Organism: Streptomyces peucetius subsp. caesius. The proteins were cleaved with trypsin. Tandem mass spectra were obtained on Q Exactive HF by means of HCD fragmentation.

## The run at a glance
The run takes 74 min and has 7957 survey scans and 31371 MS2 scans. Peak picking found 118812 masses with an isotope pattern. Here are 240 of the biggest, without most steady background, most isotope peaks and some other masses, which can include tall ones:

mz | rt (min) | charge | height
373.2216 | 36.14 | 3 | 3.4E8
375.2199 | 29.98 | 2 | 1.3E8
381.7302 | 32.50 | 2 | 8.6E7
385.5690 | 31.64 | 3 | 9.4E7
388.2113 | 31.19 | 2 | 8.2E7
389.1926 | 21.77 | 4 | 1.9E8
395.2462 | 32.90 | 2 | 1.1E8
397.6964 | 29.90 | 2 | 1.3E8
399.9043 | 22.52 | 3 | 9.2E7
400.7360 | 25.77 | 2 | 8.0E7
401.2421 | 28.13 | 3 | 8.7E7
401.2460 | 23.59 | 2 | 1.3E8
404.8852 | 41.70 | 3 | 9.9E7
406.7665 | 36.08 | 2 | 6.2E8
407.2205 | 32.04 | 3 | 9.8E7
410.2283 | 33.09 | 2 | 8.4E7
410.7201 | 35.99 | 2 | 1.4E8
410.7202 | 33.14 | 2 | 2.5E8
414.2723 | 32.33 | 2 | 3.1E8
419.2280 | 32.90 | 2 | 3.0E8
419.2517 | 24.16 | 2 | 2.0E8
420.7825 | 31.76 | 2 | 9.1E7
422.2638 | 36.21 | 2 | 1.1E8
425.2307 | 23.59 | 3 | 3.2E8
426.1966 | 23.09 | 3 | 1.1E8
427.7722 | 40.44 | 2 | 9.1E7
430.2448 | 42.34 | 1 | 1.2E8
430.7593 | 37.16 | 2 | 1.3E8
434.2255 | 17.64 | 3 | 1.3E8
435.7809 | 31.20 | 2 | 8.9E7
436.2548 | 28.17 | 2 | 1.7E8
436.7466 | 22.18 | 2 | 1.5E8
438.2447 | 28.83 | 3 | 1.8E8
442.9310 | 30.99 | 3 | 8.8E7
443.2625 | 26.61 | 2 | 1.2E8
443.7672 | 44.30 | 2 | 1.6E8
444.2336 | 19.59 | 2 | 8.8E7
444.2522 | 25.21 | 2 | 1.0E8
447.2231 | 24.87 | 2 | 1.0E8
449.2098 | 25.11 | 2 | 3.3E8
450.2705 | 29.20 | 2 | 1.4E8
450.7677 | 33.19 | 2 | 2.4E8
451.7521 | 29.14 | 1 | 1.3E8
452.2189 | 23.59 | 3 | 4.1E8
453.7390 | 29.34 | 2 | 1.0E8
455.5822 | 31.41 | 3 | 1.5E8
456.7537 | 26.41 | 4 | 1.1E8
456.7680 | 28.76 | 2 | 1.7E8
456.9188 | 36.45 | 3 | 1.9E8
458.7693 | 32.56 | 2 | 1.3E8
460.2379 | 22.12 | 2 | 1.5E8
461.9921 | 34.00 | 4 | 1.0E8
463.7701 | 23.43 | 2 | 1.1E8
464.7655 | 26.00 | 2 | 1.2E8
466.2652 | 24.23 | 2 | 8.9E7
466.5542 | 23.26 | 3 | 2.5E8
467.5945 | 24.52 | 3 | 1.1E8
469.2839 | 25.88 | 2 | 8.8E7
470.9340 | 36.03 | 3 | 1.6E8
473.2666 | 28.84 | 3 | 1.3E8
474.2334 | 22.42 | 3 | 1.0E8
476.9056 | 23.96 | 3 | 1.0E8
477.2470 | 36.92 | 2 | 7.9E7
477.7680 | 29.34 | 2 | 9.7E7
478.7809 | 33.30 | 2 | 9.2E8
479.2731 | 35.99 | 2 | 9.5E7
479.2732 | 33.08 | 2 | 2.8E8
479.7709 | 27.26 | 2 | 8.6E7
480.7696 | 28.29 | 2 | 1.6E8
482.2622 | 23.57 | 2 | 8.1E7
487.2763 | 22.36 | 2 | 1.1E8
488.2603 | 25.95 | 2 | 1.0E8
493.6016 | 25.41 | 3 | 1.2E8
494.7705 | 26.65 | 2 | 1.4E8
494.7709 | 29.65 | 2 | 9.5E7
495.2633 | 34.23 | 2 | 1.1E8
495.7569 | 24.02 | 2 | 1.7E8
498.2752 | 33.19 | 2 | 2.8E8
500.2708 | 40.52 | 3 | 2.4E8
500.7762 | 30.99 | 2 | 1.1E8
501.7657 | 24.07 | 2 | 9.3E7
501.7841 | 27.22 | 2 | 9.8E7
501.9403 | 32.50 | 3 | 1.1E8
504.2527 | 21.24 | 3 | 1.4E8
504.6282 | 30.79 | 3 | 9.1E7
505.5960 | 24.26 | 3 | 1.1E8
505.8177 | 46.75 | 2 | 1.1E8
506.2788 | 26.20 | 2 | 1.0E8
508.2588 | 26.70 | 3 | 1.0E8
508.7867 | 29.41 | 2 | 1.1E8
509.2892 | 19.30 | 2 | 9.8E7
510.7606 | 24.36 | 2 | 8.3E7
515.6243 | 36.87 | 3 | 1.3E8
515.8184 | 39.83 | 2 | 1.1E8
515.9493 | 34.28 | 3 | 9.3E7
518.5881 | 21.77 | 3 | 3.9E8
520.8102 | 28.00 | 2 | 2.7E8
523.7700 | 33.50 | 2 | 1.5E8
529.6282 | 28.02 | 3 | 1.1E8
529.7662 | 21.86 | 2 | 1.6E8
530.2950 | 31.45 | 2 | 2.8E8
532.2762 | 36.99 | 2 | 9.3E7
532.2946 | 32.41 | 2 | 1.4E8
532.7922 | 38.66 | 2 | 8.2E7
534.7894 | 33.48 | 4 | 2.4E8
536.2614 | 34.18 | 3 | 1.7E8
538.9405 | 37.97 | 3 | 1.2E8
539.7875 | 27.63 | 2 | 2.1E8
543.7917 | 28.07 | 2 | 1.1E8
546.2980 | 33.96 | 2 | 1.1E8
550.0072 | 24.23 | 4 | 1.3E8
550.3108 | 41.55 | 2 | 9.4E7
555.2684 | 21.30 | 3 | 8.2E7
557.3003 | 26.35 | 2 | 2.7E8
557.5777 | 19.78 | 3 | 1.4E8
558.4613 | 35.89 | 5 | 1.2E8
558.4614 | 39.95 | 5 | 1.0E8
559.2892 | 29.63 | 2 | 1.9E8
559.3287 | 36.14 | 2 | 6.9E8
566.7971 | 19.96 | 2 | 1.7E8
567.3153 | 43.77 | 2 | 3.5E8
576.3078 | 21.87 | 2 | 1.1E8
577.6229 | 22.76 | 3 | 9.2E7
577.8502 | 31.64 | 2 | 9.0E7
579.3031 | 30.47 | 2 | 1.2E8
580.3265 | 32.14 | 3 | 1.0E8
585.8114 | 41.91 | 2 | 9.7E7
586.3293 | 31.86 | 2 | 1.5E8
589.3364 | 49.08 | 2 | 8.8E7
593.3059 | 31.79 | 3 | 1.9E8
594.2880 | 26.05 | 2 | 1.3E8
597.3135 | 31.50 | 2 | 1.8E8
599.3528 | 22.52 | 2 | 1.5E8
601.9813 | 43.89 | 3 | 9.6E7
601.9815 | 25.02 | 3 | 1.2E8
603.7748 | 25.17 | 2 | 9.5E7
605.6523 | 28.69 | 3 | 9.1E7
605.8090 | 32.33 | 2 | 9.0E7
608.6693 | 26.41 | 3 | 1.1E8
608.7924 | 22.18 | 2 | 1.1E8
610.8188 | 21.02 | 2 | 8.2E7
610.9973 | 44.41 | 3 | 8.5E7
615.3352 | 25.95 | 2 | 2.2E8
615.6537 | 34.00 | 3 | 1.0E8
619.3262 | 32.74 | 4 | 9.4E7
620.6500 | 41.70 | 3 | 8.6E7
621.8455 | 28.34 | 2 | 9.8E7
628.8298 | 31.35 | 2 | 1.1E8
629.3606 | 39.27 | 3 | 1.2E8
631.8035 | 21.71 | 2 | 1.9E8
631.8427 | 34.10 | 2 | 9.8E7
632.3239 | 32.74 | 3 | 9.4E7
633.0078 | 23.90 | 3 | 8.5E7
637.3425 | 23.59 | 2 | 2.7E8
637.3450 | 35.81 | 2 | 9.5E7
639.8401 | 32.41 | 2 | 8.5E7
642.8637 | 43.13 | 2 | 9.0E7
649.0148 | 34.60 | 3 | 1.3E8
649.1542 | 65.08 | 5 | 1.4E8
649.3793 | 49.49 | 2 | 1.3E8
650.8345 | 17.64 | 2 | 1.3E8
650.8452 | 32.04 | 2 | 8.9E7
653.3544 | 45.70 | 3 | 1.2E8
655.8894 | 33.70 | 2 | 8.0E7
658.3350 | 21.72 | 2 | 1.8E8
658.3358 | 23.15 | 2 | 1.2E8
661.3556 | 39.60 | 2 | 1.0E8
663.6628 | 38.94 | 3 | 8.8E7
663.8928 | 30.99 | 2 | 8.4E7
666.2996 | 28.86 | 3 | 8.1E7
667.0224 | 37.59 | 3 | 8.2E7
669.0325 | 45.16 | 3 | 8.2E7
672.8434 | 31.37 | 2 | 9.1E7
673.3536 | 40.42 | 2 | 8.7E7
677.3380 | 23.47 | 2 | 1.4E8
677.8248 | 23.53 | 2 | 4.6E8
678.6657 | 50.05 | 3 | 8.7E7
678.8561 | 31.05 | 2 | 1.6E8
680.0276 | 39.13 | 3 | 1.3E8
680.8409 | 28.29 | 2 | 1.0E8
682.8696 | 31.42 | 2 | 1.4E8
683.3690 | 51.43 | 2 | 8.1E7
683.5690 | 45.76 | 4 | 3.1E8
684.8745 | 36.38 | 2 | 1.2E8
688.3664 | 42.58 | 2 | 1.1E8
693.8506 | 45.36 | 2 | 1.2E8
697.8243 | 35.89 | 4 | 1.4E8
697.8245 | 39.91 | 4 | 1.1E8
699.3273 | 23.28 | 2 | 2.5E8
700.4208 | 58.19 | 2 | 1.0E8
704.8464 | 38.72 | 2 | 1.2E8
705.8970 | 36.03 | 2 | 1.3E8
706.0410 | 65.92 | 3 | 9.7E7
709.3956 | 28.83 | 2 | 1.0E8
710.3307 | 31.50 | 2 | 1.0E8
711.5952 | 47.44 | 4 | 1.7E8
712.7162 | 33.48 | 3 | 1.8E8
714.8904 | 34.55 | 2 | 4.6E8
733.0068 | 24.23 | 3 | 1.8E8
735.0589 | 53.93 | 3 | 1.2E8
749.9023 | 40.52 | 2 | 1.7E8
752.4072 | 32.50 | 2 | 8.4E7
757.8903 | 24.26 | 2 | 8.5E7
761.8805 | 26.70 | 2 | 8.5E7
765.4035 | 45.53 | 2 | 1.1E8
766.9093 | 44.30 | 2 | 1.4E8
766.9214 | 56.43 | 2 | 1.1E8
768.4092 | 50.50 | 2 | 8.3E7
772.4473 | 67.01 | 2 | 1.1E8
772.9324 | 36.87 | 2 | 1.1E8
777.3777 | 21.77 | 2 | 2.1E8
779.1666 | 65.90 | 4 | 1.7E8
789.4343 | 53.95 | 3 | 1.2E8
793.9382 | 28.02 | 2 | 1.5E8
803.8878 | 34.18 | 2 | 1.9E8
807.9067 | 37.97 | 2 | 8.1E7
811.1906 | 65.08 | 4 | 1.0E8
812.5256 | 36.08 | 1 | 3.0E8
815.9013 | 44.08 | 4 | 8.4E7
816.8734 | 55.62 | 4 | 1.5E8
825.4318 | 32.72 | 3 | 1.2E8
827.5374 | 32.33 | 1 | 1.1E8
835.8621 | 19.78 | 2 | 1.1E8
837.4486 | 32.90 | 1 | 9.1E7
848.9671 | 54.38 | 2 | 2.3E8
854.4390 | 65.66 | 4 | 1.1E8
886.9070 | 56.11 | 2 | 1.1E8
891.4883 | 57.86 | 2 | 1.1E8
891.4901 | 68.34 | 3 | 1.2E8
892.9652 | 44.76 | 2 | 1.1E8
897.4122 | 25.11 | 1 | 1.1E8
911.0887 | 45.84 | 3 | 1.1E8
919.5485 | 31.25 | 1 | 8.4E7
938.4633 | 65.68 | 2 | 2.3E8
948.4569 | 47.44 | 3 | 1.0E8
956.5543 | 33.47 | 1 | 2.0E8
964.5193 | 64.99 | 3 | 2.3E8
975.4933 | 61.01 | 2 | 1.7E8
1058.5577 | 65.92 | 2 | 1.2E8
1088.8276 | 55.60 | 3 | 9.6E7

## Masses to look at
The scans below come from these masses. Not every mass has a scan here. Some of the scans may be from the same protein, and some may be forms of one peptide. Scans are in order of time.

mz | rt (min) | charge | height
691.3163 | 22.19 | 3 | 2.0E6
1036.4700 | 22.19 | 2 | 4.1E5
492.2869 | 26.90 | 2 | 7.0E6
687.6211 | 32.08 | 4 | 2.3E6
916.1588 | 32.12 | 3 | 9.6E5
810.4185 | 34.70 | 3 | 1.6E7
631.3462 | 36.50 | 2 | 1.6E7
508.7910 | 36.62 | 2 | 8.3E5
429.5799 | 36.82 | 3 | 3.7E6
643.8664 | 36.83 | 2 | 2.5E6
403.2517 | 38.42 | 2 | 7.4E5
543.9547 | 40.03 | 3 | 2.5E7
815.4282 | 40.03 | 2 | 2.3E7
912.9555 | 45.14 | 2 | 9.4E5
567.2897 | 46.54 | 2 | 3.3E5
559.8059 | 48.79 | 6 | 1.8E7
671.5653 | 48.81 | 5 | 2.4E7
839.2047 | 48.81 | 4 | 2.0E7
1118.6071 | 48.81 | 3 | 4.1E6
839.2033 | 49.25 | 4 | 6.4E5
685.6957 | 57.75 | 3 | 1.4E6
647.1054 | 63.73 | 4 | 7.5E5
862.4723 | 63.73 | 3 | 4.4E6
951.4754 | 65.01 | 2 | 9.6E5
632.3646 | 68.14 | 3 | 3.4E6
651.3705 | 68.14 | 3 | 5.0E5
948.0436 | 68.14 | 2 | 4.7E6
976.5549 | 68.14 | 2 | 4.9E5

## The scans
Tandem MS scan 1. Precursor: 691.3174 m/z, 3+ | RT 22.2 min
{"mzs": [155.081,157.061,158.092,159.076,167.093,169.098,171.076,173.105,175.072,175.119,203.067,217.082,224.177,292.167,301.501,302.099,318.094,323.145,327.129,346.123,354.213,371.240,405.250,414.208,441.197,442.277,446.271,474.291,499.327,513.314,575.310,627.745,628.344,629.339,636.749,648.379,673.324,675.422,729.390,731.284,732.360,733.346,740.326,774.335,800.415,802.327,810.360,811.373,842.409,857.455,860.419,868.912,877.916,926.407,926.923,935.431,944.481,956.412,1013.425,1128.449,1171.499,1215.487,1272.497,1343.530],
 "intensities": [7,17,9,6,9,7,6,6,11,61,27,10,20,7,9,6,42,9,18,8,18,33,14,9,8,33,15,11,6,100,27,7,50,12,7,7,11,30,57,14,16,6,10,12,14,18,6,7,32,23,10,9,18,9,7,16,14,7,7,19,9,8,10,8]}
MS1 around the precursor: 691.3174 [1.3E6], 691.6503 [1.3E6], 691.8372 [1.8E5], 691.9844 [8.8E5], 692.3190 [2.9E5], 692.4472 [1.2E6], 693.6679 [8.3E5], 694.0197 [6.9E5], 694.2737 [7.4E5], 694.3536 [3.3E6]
Candidate sequences:
1. SDDAGERAPGGDSGATDAAPVR: 99%
Interpreted peaks: 155.081: int PG, 158.092: y1-NH3, 169.098: int AP, 175.072: a2, 175.119: y1, 203.067: b2, 217.082: int TD, 302.099: int DDA, 318.094: b3, 327.129: int PGGD, 354.213: y3-NH3, 371.240: y3, 414.208: int AGER, 441.197: b9-H2O^2, 442.277: y4, 513.314: y5, 627.745: b14-H2O^2, 628.344: y6, 636.749: b14^2, 729.390: y7, 731.284: b7, 774.335: a8, 800.415: y8, 802.327: b8, 842.409: y18^2, 857.455: y9, 868.912: y19-H2O^2, 877.916: y19^2, 926.923: y20-NH3^2, 935.431: y20^2, 944.481: y10, 956.412: b10, 1013.425: b11, 1128.449: b12, 1215.487: b13, 1272.497: b14, 1343.530: b15

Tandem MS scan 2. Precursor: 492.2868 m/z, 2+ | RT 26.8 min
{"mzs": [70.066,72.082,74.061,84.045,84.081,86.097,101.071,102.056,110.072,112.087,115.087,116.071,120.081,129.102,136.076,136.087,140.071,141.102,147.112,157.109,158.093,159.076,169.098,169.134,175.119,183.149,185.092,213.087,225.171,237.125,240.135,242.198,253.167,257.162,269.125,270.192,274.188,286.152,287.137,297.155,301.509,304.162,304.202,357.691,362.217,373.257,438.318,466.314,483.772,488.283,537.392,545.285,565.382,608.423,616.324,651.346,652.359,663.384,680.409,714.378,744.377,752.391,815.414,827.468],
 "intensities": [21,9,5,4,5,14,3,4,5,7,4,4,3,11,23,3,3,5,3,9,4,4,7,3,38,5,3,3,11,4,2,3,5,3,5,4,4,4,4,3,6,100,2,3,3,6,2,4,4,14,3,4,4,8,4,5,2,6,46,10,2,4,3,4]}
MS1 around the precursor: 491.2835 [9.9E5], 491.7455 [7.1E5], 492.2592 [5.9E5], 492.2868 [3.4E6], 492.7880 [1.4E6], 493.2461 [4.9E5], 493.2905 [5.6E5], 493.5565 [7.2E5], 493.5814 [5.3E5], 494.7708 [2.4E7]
Candidate sequences:
1. RLPVVDER: 99%
Interpreted peaks: 70.066: P immonium, 72.082: V immonium, 84.045: E-H2O immonium, 86.097: L/I immonium, 102.056: E immonium, 112.087: R-NH3 immonium, 157.109: y1-H2O, 158.093: y1-NH3, 175.119: y1, 242.198: a2, 253.167: b2-NH3, 270.192: b2, 274.188: b5-H2O^2, 286.152: y2-H2O, 287.137: y2-NH3, 304.162: y2, 357.691: y6^2, 438.318: a4, 466.314: b4, 483.772: precursor-NH3^2, 565.382: b5, 663.384: b6-NH3, 680.409: b6, 714.378: y6, 827.468: y7

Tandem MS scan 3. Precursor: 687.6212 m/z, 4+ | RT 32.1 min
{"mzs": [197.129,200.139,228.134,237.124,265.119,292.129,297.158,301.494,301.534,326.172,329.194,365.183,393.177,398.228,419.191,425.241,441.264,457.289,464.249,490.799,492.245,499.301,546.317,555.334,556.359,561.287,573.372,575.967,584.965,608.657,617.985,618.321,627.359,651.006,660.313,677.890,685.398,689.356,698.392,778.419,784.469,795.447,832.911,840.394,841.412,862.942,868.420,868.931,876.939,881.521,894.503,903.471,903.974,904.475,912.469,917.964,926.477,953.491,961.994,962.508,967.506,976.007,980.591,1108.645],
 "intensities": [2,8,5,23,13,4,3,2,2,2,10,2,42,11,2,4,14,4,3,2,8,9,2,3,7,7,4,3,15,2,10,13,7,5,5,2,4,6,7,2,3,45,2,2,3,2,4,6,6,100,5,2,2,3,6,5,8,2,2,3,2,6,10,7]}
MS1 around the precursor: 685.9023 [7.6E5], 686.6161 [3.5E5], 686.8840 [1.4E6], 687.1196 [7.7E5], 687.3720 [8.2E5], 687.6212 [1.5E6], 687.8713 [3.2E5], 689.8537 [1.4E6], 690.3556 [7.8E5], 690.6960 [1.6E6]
Candidate sequences:
1. ARRPQGEQDRSSLAEAVVPAQGPVAR with an M+2 precursor: 90%
Interpreted peaks: 297.158: int PAQ, 398.228: y8^2, 499.301: y5, 561.287: b15^3, 584.965: b16^3, 617.985: b17^3, 618.321: b17^3 13C, 627.359: y6, 651.006: b18^3, 698.392: y7, 778.419: y8-NH3, 795.447: y8, 832.911: b15-NH3^2, 841.412: b15^2, 868.420: b16-NH3^2, 876.939: b16^2, 894.503: y9, 903.471: y18-NH3^2, 903.974: y18-NH3^2 13C, 904.475: y18-NH3^2 13C2, 917.964: b17-NH3^2, 926.477: b17^2, 967.506: b18-NH3^2, 976.007: b18^2

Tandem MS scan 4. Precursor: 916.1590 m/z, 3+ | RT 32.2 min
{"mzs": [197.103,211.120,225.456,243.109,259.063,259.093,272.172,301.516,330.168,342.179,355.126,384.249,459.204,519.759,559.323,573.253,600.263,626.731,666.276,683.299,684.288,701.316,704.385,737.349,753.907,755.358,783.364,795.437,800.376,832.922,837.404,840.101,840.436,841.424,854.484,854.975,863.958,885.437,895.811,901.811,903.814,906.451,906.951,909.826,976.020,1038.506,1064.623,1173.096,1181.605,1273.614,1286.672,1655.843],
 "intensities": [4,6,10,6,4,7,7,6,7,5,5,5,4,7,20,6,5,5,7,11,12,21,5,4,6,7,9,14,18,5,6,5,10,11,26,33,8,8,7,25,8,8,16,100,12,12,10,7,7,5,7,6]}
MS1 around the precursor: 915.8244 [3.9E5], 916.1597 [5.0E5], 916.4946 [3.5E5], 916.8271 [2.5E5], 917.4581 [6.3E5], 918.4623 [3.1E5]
Candidate sequences:
1. ARRPQGEQDRSSLAEAVVPAQGPVAR with an M+1 precursor: 60%
2. something else: 40%
Interpreted peaks: 211.120: b2-NH3, 384.249: b3, 519.759: b9^2, 795.437: b7, 832.922: b15-NH3^2, 841.424: b15^2, 854.484: y17^2, 906.451: b8-NH3, 909.826: precursor-H2O^3, 976.020: b18^2, 1038.506: b9, 1064.623: y11, 1173.096: y23-NH3^2, 1181.605: y23^2

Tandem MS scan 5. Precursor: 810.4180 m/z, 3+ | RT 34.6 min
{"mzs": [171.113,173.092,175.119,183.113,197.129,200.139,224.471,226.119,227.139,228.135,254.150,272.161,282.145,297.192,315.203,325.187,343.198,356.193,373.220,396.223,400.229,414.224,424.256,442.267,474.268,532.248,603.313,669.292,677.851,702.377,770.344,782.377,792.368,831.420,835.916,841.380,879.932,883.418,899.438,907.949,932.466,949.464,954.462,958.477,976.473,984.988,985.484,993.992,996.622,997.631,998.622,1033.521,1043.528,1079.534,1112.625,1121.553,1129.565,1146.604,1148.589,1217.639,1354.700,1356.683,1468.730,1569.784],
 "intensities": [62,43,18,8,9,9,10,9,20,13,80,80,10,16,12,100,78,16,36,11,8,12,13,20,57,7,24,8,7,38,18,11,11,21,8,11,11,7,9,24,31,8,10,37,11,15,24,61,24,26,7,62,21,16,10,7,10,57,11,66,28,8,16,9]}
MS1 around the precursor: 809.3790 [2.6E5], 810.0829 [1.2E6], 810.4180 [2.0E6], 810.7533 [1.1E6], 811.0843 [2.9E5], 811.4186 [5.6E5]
Candidate sequences:
1. AVTAVATGSTTNHALTTEVETPTR with an M+1 precursor: 99%
Interpreted peaks: 171.113: b2, 173.092: int TA, 175.119: y1, 254.150: b3-H2O, 272.161: b3, 315.203: a4, 325.187: b4-H2O, 343.198: b4, 356.193: y3-NH3, 373.220: y3, 424.256: b5-H2O, 442.267: b5, 474.268: y4, 603.313: y5, 677.851: y12^2, 702.377: y6, 831.420: y7, 835.916: y15^2, 899.438: y17-NH3^2, 907.949: y17^2, 932.466: y8, 949.464: y18-H2O^2, 958.477: y18^2, 984.988: y19-H2O^2, 985.484: y19-NH3^2, 993.992: y19^2, 1033.521: y9, 1043.528: y20^2, 1129.565: y22^2, 1146.604: y10, 1217.639: y11, 1354.700: y12, 1468.730: y13, 1569.784: y14

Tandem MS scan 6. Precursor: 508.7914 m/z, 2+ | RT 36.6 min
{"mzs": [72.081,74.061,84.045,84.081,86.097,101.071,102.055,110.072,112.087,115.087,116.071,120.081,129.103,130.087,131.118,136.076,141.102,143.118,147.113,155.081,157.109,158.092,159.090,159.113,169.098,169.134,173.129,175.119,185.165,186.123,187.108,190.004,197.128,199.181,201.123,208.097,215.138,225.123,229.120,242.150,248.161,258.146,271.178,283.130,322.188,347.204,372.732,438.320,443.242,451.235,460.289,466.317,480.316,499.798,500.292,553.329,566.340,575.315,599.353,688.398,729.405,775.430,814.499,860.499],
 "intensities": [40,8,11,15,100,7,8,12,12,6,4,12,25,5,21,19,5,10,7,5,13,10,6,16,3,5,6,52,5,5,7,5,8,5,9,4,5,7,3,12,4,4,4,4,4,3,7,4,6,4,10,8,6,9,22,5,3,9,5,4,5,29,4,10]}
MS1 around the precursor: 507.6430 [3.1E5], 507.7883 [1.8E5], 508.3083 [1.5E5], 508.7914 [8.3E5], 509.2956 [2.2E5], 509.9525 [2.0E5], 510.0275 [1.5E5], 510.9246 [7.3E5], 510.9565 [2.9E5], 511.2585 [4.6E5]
Candidate sequences:
1. LQSLDLTAR: 99%
Source protein: LOG family protein (OGH68_26680, A0ABY6ICG4)
Interpreted peaks: 74.061: T immonium, 84.045: Q-NH3 immonium, 86.097: L/I immonium, 101.071: Q immonium, 112.087: R-NH3 immonium, 157.109: y1-H2O, 158.092: y1-NH3, 175.119: y1, 225.123: b2-NH3, 242.150: b2, 347.204: y3, 443.242: y8-H2O^2, 460.289: y4, 575.315: y5, 688.398: y6, 775.430: y7

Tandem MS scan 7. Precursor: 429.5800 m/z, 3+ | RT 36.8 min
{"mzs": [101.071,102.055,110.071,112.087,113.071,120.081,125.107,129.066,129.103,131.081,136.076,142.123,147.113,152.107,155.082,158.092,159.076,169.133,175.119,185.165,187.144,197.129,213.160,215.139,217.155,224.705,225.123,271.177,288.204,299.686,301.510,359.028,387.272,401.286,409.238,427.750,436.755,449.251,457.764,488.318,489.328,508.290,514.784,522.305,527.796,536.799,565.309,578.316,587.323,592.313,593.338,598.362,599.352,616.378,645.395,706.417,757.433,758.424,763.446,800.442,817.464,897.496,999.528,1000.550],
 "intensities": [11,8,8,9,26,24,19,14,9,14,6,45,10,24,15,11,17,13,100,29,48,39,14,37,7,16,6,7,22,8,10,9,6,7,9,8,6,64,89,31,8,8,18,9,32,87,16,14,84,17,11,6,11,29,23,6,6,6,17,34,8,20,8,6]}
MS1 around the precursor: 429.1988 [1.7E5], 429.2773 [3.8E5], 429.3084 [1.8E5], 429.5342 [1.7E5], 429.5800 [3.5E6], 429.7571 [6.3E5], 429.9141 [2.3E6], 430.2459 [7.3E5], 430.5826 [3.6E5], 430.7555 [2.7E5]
Candidate sequences:
1. LTGTPPLRFER: 99%
Interpreted peaks: 102.055: E immonium, 112.087: R-NH3 immonium, 120.081: F immonium, 131.081: int TG-CO, 158.092: y1-NH3, 159.076: int TG, 175.119: y1, 187.144: a2, 197.129: b2-H2O, 215.139: b2, 409.238: y6^2, 449.251: y7-NH3^2, 457.764: y7^2, 508.290: y8^2, 527.796: y9-H2O^2, 536.799: y9^2, 578.316: y10-H2O^2, 587.323: y10^2, 800.442: y6-NH3, 817.464: y6, 897.496: y7-NH3

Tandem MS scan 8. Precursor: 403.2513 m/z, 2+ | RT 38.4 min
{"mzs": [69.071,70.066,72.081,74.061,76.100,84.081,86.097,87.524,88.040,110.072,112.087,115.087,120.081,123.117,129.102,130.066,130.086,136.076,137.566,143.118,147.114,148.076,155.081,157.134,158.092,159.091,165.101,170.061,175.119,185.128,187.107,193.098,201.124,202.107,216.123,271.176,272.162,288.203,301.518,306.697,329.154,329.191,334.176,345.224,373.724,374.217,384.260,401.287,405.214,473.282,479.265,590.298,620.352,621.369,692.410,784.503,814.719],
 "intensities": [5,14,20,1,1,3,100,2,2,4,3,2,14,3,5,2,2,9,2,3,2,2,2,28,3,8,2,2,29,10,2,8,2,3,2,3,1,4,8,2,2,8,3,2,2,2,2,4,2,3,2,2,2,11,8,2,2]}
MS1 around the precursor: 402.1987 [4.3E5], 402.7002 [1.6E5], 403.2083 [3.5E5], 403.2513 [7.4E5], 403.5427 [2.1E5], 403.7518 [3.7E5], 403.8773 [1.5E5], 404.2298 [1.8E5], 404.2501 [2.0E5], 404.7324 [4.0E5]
Candidate sequences:
1. IAGYLLR: 85%
2. LAGYLLR: 10%
These differ only by I and L, which have the same mass.
Interpreted peaks for the leading candidate: 86.097: L/I immonium, 112.087: R-NH3 immonium, 136.076: Y immonium, 157.134: a2, 158.092: y1-NH3, 175.119: y1, 185.128: b2, 271.176: y2-NH3, 288.203: y2, 334.176: int GYL, 384.260: y3-NH3, 401.287: y3, 405.214: b4, 621.369: y5, 692.410: y6

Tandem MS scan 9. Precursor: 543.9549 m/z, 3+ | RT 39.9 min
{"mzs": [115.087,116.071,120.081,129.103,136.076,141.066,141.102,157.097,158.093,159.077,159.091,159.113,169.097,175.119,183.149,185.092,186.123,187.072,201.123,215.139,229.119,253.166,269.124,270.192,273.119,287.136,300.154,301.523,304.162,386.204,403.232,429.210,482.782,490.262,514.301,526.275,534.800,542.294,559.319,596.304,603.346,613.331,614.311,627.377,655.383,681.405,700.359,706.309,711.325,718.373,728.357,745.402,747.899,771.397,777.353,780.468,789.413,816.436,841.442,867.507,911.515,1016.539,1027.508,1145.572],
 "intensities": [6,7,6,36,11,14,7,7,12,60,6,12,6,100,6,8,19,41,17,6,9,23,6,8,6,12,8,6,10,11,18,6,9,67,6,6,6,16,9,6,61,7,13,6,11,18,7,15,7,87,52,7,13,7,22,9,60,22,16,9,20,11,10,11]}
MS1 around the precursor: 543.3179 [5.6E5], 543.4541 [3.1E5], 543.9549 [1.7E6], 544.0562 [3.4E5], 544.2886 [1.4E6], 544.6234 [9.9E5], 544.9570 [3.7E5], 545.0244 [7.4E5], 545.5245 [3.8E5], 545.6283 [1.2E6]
Candidate sequences:
1. DALGKENIADLSVER: 99%
Interpreted peaks: 158.093: y1-NH3, 159.077: a2, 175.119: y1, 186.123: int GK, 187.072: b2, 201.123: int LS, 229.119: int DL, 287.136: y2-NH3, 300.154: b3, 304.162: y2, 386.204: y3-NH3, 403.232: y3, 429.210: int GKEN, 490.262: y4, 596.304: b6-H2O, 603.346: y5, 614.311: b6, 700.359: y6-H2O, 711.325: b7-NH3, 718.373: y6, 728.357: b7, 771.397: y7-H2O, 789.413: y7, 841.442: b8, 1016.539: y9, 1027.508: b10, 1145.572: y10

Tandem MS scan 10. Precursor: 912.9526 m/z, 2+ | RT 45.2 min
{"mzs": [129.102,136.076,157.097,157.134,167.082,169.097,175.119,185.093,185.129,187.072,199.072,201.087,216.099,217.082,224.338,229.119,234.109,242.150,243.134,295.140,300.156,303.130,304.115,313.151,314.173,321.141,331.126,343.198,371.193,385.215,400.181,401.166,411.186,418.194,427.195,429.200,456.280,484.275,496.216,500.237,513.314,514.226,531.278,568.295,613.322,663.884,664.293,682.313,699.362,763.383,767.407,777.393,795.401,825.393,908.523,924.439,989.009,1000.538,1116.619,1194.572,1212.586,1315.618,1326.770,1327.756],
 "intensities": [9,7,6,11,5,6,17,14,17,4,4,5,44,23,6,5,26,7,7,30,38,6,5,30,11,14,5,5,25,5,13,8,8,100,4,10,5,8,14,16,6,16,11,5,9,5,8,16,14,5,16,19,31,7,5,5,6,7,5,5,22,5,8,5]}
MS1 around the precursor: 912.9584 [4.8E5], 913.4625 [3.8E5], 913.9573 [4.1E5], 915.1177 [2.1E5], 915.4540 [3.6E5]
Candidate sequences:
1. ALDALEPGTGGGSPALPSQS: 99%
Interpreted peaks: 157.097: int SP-CO, 157.134: a2, 167.082: int SP-H2O, 169.097: int PA, 185.093: int SP, 185.129: b2, 187.072: int DA, 216.099: y2-H2O, 217.082: y2-NH3, 229.119: int LD, 234.109: y2, 243.134: int LE, 295.140: int PSQ-H2O, 300.156: b3, 303.130: y3-H2O, 304.115: y3-NH3, 313.151: int PSQ, 314.173: int ALE, 321.141: y3, 343.198: a4, 371.193: b4, 400.181: y4-H2O, 401.166: y4-NH3, 418.194: y4, 427.195: int PGTGGG, 429.200: int DALE, 456.280: a5, 484.275: b5, 531.278: y5, 613.322: b6, 699.362: y7, 1194.572: y14-H2O, 1212.586: y14

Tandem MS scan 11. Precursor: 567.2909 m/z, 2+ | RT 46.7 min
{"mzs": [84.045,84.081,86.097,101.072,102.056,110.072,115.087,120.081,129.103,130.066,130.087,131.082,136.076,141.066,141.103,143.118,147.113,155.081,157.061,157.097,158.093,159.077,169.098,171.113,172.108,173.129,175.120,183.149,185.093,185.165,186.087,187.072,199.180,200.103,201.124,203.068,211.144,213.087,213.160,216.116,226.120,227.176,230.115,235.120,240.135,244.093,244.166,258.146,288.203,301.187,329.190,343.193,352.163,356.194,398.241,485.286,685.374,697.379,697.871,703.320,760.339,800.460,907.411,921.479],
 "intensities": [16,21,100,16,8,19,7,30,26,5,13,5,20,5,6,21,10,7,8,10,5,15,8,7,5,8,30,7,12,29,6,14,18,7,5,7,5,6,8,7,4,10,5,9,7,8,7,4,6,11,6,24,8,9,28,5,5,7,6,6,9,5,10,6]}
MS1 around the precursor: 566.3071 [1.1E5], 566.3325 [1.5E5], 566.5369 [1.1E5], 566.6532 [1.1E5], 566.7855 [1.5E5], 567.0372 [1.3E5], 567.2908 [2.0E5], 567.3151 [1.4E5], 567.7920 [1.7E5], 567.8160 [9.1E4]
Candidate sequences:
1. LLFGPDQMGR: 40%
2. something else: 60%
Source protein: Putative baumycin biosynthesis protein (dnrH, P95834), if the peptide is right
Interpreted peaks: 84.045: Q-NH3 immonium, 86.097: L/I immonium, 101.072: Q immonium, 120.081: F immonium, 158.093: y1-NH3, 175.120: y1, 199.180: a2, 227.176: b2, 352.163: y6^2, 703.320: y6, 760.339: y7, 907.411: y8

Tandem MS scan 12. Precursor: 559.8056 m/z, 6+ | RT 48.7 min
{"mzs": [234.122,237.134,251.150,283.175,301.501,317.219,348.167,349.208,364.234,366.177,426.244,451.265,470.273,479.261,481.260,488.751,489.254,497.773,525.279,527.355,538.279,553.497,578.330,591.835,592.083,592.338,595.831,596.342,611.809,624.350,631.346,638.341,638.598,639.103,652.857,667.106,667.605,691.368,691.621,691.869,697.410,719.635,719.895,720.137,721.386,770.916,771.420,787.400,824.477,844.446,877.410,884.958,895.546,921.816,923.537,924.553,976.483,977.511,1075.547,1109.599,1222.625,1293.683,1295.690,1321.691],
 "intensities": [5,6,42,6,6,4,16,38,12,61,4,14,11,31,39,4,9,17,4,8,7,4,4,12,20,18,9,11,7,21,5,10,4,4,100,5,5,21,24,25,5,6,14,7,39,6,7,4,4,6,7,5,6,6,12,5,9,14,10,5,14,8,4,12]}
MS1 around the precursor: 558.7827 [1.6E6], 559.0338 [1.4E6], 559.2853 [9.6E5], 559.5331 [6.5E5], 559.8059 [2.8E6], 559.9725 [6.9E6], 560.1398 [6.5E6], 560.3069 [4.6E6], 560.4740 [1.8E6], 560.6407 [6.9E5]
Candidate sequences:
1. IDLHLPDADGPRPAVVFVHGGPVPAEARPTPR: 85%
2. something else: 15%
Interpreted peaks: 237.134: int VH, 251.150: int LH, 349.208: y6^2, 364.234: int LHL, 366.177: int DLH, 426.244: int ARPT, 451.265: a4, 470.273: y4, 479.261: b4, 481.260: y14^3, 489.254: y9-NH3^2, 497.773: y9^2, 525.279: int PAEAR, 592.338: b5, 595.831: y11^2, 624.350: y12^2, 638.341: b18^3, 652.857: y13^2, 697.410: y6, 721.386: y14^2, 770.916: y15^2, 771.420: y15^2 13C, 844.446: y16^2, 977.511: y9-NH3

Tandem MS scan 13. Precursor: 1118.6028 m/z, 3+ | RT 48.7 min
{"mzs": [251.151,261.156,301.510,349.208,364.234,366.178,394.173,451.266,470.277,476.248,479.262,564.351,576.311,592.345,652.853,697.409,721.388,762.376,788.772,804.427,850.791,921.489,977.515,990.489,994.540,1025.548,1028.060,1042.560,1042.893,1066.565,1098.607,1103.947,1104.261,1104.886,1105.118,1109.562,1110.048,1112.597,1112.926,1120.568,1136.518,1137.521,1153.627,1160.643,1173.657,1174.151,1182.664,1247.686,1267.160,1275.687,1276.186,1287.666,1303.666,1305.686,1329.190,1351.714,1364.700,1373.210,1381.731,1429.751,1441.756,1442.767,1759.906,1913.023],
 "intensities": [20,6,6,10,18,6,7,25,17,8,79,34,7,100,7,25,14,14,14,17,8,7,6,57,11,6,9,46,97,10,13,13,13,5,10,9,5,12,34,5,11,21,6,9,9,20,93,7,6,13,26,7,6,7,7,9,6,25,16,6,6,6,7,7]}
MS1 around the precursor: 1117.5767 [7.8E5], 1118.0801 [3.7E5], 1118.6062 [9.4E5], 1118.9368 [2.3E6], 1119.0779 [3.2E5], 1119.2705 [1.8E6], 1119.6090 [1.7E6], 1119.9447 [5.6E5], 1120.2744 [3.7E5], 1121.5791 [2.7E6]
Same neutral mass as scan 12, at another charge and at about the same time. Recurring here: scan 12's b4, b5, y4, y6, y6^2, y13^2 and y14^2.
Candidate sequences:
1. IDLHLPDADGPRPAVVFVHGGPVPAEARPTPR: 90%
Interpreted peaks: 251.151: int LH, 349.208: y6^2, 364.234: int LHL, 366.178: int DLH, 451.266: a4, 470.277: y4, 479.262: b4, 564.351: a5, 592.345: b5, 652.853: y13^2, 697.409: y6, 721.388: y14^2, 804.427: b7, 977.515: y9-NH3, 990.489: b9, 994.540: y9, 1025.548: b19^2, 1042.560: y30^3, 1042.893: y30^3 13C, 1112.597: precursor-H2O^3, 1112.926: precursor-NH3^3, 1174.151: y23-NH3^2, 1182.664: y23^2, 1247.686: y12, 1267.160: y25-NH3^2, 1275.687: y25^2, 1276.186: y25^2 13C, 1287.666: y13-NH3, 1329.190: b26^2, 1364.700: b27^2, 1373.210: y27-NH3^2, 1381.731: y27^2, 1429.751: y28-NH3^2, 1441.756: y14, 1442.767: b28^2, 1913.023: b18

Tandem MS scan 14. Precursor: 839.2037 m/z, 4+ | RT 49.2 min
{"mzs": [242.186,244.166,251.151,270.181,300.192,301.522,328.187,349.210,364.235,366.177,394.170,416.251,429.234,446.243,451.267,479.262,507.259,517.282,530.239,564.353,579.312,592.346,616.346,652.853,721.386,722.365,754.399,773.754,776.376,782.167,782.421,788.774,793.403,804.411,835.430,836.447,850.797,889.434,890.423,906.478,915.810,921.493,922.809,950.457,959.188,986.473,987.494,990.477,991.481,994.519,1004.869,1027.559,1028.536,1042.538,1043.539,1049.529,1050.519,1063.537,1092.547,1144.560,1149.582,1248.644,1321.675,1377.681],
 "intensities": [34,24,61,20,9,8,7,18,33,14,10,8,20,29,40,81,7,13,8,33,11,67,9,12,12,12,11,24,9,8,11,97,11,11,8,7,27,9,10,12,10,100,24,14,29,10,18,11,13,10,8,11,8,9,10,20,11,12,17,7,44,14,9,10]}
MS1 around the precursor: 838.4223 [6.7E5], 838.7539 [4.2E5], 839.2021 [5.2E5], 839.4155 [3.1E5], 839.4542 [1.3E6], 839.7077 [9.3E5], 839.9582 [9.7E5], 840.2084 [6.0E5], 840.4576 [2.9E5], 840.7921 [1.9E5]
The same neutral mass as scan 13, at another charge. Shared peaks include that scan's b4, b5, b7, b9, y6^2, y13^2 and y14^2.
Candidate sequences:
1. IDLHLPDADGPRPAVVFVHGGPVPAEARPTPR: 90%
Interpreted peaks: 251.151: int LH, 270.181: int AVV, 349.210: y6^2, 364.235: int LHL, 366.177: int DLH, 429.234: b8-H2O^2, 451.267: a4, 479.262: b4, 564.353: a5, 592.346: b5, 652.853: y13^2, 721.386: y14^2, 754.399: b22^3, 788.774: y23^3, 804.411: b7, 850.797: y25^3, 921.493: y27^3, 959.188: y28^3, 990.477: b9, 991.481: b9 13C, 994.519: b29^3, 1004.869: y29^3, 1027.559: y20^2, 1144.560: b11

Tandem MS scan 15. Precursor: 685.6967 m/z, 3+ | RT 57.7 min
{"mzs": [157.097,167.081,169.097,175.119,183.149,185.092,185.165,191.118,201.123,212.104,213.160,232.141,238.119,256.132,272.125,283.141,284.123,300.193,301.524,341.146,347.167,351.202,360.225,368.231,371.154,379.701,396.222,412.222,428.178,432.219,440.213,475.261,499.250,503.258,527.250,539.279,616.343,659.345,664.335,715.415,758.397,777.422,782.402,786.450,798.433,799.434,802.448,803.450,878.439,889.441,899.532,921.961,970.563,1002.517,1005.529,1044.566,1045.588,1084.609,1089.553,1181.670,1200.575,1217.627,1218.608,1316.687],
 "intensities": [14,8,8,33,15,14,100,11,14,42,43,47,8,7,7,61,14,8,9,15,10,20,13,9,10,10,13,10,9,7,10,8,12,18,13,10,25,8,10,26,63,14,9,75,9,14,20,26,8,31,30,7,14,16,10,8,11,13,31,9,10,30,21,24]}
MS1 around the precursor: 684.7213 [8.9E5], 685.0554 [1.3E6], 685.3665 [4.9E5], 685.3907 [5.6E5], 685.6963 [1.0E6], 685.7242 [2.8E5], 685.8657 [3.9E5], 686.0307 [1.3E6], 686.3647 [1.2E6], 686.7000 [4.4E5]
Candidate sequences:
1. VISPADGVVQSIMPWKDGR: 99%
Source protein: Phosphatidylserine decarboxylase proenzyme (psd, A0ABY6II08)
Interpreted peaks: 175.119: y1, 185.165: a2, 213.160: b2, 232.141: y2, 272.125: int DGV, 284.123: int PAD, 300.193: b3, 341.146: int PADG, 347.167: y3, 371.154: int SPAD, 379.701: y6^2, 440.213: int PADGV, 475.261: y4, 758.397: y6, 878.439: y16^2, 889.441: y7, 921.961: y17^2, 1002.517: y8, 1089.553: y9, 1200.575: y10-NH3, 1316.687: y11
Probably mixed in: GMPNAIAVLAAADR, charge 2, m/z 685.37; its peaks: 432.219: y4, 503.258: y5, 616.343: y6, 715.415: y7, 786.450: y8, 899.532: y9, 970.563: y10, 1084.609: y11, 1181.670: y12

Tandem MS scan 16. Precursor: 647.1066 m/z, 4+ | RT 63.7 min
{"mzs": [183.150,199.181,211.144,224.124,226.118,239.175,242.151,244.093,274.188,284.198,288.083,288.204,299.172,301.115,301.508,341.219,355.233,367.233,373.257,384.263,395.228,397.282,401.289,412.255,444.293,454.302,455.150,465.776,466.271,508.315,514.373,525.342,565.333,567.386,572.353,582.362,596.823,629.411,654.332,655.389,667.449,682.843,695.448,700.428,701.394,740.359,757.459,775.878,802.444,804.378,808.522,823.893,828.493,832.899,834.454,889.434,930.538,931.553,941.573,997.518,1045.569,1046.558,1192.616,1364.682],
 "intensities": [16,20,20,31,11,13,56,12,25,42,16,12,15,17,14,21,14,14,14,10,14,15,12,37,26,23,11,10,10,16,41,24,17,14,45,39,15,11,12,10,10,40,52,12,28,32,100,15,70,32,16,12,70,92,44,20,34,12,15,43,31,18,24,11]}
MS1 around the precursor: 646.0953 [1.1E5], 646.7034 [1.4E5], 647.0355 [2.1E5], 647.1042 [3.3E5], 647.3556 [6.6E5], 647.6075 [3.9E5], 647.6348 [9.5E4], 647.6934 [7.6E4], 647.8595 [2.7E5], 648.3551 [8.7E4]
Candidate sequences:
1. AVIQIGIIIGGADGDFDKTEQAVVR: 99%
Interpreted peaks: 242.151: int IQ, 244.093: int GAD, 274.188: y2, 284.198: b3, 288.083: int DGD, 299.172: int QIG, 301.115: int GGAD, 341.219: int VIQ, 355.233: int IQI, 373.257: y3, 384.263: a4, 395.228: b4-NH3, 397.282: int IGII, 412.255: b4, 444.293: y4, 454.302: int VIQI, 465.776: y8^2, 508.315: b5-NH3, 525.342: b5, 565.333: b6-NH3, 572.353: y5, 582.362: b6, 596.823: y10^2, 654.332: y11^2, 667.449: a7, 682.843: y12^2, 695.448: b7, 701.394: y6, 740.359: y13^2, 775.878: y14^2, 802.444: y7, 804.378: y15^2, 808.522: b8, 823.893: y16-H2O^2, 832.899: y16^2, 889.434: y17^2, 930.538: y8, 1045.569: y9, 1364.682: y12

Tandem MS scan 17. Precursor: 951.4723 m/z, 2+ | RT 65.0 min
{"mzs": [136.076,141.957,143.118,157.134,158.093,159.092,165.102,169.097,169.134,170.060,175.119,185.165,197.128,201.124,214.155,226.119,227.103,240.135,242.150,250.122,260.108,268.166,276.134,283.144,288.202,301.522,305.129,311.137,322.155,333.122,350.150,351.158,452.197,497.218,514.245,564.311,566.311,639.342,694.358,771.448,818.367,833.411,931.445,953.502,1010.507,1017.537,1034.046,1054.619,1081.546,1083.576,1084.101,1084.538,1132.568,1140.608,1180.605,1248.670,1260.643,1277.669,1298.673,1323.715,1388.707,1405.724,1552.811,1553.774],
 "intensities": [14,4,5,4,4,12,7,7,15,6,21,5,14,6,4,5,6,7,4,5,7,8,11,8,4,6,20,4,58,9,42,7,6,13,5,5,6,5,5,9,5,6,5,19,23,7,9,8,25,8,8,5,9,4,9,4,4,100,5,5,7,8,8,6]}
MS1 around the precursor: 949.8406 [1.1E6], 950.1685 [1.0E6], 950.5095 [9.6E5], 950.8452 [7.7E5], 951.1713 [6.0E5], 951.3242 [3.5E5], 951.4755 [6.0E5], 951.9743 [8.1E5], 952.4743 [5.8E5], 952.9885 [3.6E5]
Candidate sequences:
1. WYFQPVAGSNSVFMIR: 99%
Interpreted peaks: 136.076: Y immonium, 158.093: y1-NH3, 159.092: W immonium, 169.134: int PV-CO, 175.119: y1, 197.128: int PV, 226.119: int QP, 268.166: int PVA, 276.134: int FQ, 283.144: int YF-CO, 288.202: y2, 311.137: int YF, 322.155: a2, 350.150: b2, 497.218: b3, 566.311: y4, 639.342: y12^2, 694.358: y13-H2O^2, 931.445: b8-H2O, 1010.507: y9, 1081.546: y10, 1180.605: y11, 1260.643: y12-NH3, 1277.669: y12, 1388.707: y13-NH3, 1405.724: y13
Probably mixed in: SSKPVVLIAEELSPATVDALGPDFEIR, charge 3, m/z 951.85; its peaks: 564.311: y4, 833.411: y7, 1017.537: y9, 1132.568: y10

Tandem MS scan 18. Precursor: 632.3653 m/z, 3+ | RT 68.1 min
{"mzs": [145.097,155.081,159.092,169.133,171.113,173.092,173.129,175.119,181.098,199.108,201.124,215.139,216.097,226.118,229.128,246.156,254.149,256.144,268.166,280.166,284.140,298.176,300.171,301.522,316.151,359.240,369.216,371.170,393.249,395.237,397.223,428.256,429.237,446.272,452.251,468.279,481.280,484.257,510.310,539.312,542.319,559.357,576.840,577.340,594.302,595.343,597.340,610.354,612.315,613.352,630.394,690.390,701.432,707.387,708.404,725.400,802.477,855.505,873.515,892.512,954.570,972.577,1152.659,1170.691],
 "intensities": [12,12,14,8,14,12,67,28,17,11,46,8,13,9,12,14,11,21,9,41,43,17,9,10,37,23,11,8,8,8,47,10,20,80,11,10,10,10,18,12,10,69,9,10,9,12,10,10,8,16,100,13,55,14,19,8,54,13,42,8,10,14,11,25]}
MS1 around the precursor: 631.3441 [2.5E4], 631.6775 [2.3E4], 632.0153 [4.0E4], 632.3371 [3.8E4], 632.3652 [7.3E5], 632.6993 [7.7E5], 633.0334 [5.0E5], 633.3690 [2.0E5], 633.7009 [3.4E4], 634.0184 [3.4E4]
Candidate sequences:
1. GASPWLLPTVATAALSLAR: 99%
Source protein: Phosphatidylserine decarboxylase proenzyme (psd, A0ABY6II08)
Interpreted peaks: 145.097: int AT-CO, 155.081: int AT-H2O, 159.092: W immonium, 171.113: int VA, 173.092: int AT, 173.129: int TV-CO, 175.119: y1, 181.098: int PT-H2O, 199.108: int PT, 201.124: int TV, 216.097: b3, 229.128: y2-NH3, 246.156: y2, 256.144: int PW-CO, 280.166: int PTV-H2O, 284.140: int PW, 298.176: int PTV, 300.171: int WL, 359.240: y3, 369.216: int PTVA, 371.170: int SPW, 397.223: int PWL, 446.272: y4, 484.257: int SPWL, 510.310: int PWLL, 559.357: y5, 576.840: y12-H2O^2, 577.340: y12-H2O^2 13C, 594.302: b6-H2O, 612.315: b6, 613.352: y18^3, 630.394: y6, 701.432: y7, 707.387: b7-H2O, 708.404: int PWLLPT, 725.400: b7, 802.477: y8, 855.505: y9-H2O, 873.515: y9, 954.570: y10-H2O, 972.577: y10, 1170.691: y12

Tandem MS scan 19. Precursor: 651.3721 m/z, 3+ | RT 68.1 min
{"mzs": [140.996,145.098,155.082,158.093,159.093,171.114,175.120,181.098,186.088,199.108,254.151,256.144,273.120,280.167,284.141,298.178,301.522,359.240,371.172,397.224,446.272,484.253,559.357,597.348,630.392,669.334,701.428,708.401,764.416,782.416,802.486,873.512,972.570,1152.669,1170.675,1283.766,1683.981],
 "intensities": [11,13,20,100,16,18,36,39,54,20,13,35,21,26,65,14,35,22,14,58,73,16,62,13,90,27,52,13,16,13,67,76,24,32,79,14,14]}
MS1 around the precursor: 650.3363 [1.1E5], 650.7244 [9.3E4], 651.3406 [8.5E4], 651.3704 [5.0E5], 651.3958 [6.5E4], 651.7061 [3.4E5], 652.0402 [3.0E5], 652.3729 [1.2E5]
Relative to scan 18, this peptide measures about 57.02 Da heavier. Recurring here: that scan's y4, y5, y6, y7, y8, y9, y10 and y12. Moved by the same mass: scan 18's b3 to 273.120, b6 to 669.334, b7 to 782.416.
Candidate sequences:
1. [Carbamidomethyl]-GASPWLLPTVATAALSLAR: 65%
2. something else: 35%
Source protein: Phosphatidylserine decarboxylase proenzyme (psd, A0ABY6II08), if the peptide is right
Interpreted peaks: 158.093: a2, 159.093: W immonium, 171.114: int VA, 175.120: y1, 181.098: int PT-H2O, 186.088: b2, 199.108: int PT, 256.144: int PW-CO, 273.120: b3, 280.167: int PTV-H2O, 284.141: int PW, 298.178: int PTV, 359.240: y3, 371.172: int SPW, 397.224: int PWL, 446.272: y4, 484.253: int SPWL, 559.357: y5, 630.392: y6, 669.334: b6, 701.428: y7, 764.416: b7-H2O, 782.416: b7, 802.486: y8, 873.512: y9, 972.570: y10, 1152.669: y12-H2O, 1170.675: y12, 1283.766: y13

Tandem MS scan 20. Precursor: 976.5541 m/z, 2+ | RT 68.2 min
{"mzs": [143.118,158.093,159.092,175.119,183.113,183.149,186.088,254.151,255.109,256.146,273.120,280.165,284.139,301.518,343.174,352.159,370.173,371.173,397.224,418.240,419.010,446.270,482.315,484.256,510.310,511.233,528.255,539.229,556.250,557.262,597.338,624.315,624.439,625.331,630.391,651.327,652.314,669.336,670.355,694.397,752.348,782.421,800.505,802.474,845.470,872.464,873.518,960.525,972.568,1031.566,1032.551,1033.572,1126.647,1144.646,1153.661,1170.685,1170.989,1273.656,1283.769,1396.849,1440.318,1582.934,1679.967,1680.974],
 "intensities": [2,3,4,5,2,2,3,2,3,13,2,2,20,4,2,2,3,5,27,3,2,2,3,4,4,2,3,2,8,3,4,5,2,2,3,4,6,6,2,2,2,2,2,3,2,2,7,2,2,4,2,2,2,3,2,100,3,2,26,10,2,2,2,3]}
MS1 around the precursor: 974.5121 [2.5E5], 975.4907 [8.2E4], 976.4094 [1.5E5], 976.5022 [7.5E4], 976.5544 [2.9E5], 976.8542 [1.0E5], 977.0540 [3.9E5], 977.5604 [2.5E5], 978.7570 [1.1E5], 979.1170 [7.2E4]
Against scan 18, this peptide measures about 57.02 Da heavier. Recurring here: scan 18's y1, y4, y6, y8, y9, y10 and y12. Moved by the same mass: scan 18's b3 to 273.120, b6 to 669.336, b7 to 782.421.
Candidate sequences:
1. [Carbamidomethyl]-GASPWLLPTVATAALSLAR: 65%
2. something else: 35%
Source protein: Phosphatidylserine decarboxylase proenzyme (psd, A0ABY6II08), if the peptide is right
Interpreted peaks: 158.093: a2, 159.092: W immonium, 175.119: y1, 186.088: b2, 255.109: b3-H2O, 256.146: int PW-CO, 273.120: b3, 284.139: int PW, 352.159: b4-H2O, 370.173: b4, 371.173: int SPW, 397.224: int PWL, 446.270: y4, 484.256: int SPWL, 510.310: int PWLL, 528.255: a5, 556.250: b5, 630.391: y6, 651.327: b6-H2O, 669.336: b6, 782.421: b7, 802.474: y8, 873.518: y9, 972.568: y10, 1153.661: y12-NH3, 1170.685: y12, 1283.769: y13, 1396.849: y14, 1582.934: y15, 1679.967: y16, 1680.974: y16 13C

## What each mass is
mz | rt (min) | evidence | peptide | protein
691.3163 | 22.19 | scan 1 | SDDAGERAPGGDSGATDAAPVR | -
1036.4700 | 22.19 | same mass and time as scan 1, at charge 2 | SDDAGERAPGGDSGATDAAPVR | -
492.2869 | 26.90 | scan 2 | RLPVVDER | -
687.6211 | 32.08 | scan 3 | ARRPQGEQDRSSLAEAVVPAQGPVAR with an M+2 precursor | -
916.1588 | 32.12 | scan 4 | ARRPQGEQDRSSLAEAVVPAQGPVAR with an M+1 precursor (uncertain) | -
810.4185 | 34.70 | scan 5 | AVTAVATGSTTNHALTTEVETPTR with an M+1 precursor | -
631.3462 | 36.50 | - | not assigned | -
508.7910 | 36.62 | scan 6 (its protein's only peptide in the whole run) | LQSLDLTAR | LOG family protein (A0ABY6ICG4) (rests on one peptide)
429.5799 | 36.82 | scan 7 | LTGTPPLRFER | -
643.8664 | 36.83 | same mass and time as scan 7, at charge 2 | LTGTPPLRFER | -
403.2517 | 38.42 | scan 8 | IAGYLLR | -
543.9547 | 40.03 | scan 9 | DALGKENIADLSVER | -
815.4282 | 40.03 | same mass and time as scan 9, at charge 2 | DALGKENIADLSVER | -
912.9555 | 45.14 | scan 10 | ALDALEPGTGGGSPALPSQS | -
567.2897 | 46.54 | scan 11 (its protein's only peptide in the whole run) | LLFGPDQMGR (only a guess) | dnrH, if the peptide is right (rests on one peptide)
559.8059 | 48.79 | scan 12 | IDLHLPDADGPRPAVVFVHGGPVPAEARPTPR | -
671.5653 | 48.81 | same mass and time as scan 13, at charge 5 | IDLHLPDADGPRPAVVFVHGGPVPAEARPTPR | -
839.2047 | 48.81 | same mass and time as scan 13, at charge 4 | IDLHLPDADGPRPAVVFVHGGPVPAEARPTPR | -
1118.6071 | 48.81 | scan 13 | IDLHLPDADGPRPAVVFVHGGPVPAEARPTPR | -
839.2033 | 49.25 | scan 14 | IDLHLPDADGPRPAVVFVHGGPVPAEARPTPR | -
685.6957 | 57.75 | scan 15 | VISPADGVVQSIMPWKDGR | psd
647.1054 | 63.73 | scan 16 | AVIQIGIIIGGADGDFDKTEQAVVR | -
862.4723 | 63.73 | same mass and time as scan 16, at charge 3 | AVIQIGIIIGGADGDFDKTEQAVVR | -
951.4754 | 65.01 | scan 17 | WYFQPVAGSNSVFMIR | -
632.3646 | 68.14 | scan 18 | GASPWLLPTVATAALSLAR | psd
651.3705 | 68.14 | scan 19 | [Carbamidomethyl]-GASPWLLPTVATAALSLAR (uncertain) | psd, if the peptide is right
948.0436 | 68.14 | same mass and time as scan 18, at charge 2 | GASPWLLPTVATAALSLAR | psd
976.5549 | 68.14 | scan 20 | [Carbamidomethyl]-GASPWLLPTVATAALSLAR (uncertain) | psd, if the peptide is right

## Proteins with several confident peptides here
- Scans 15 and 18: 2 peptides of Phosphatidylserine decarboxylase proenzyme (psd, A0ABY6II08). These scans cover residues 21-39 and 76-94 of its 218 residues. Scans 19 and 20 may belong here too.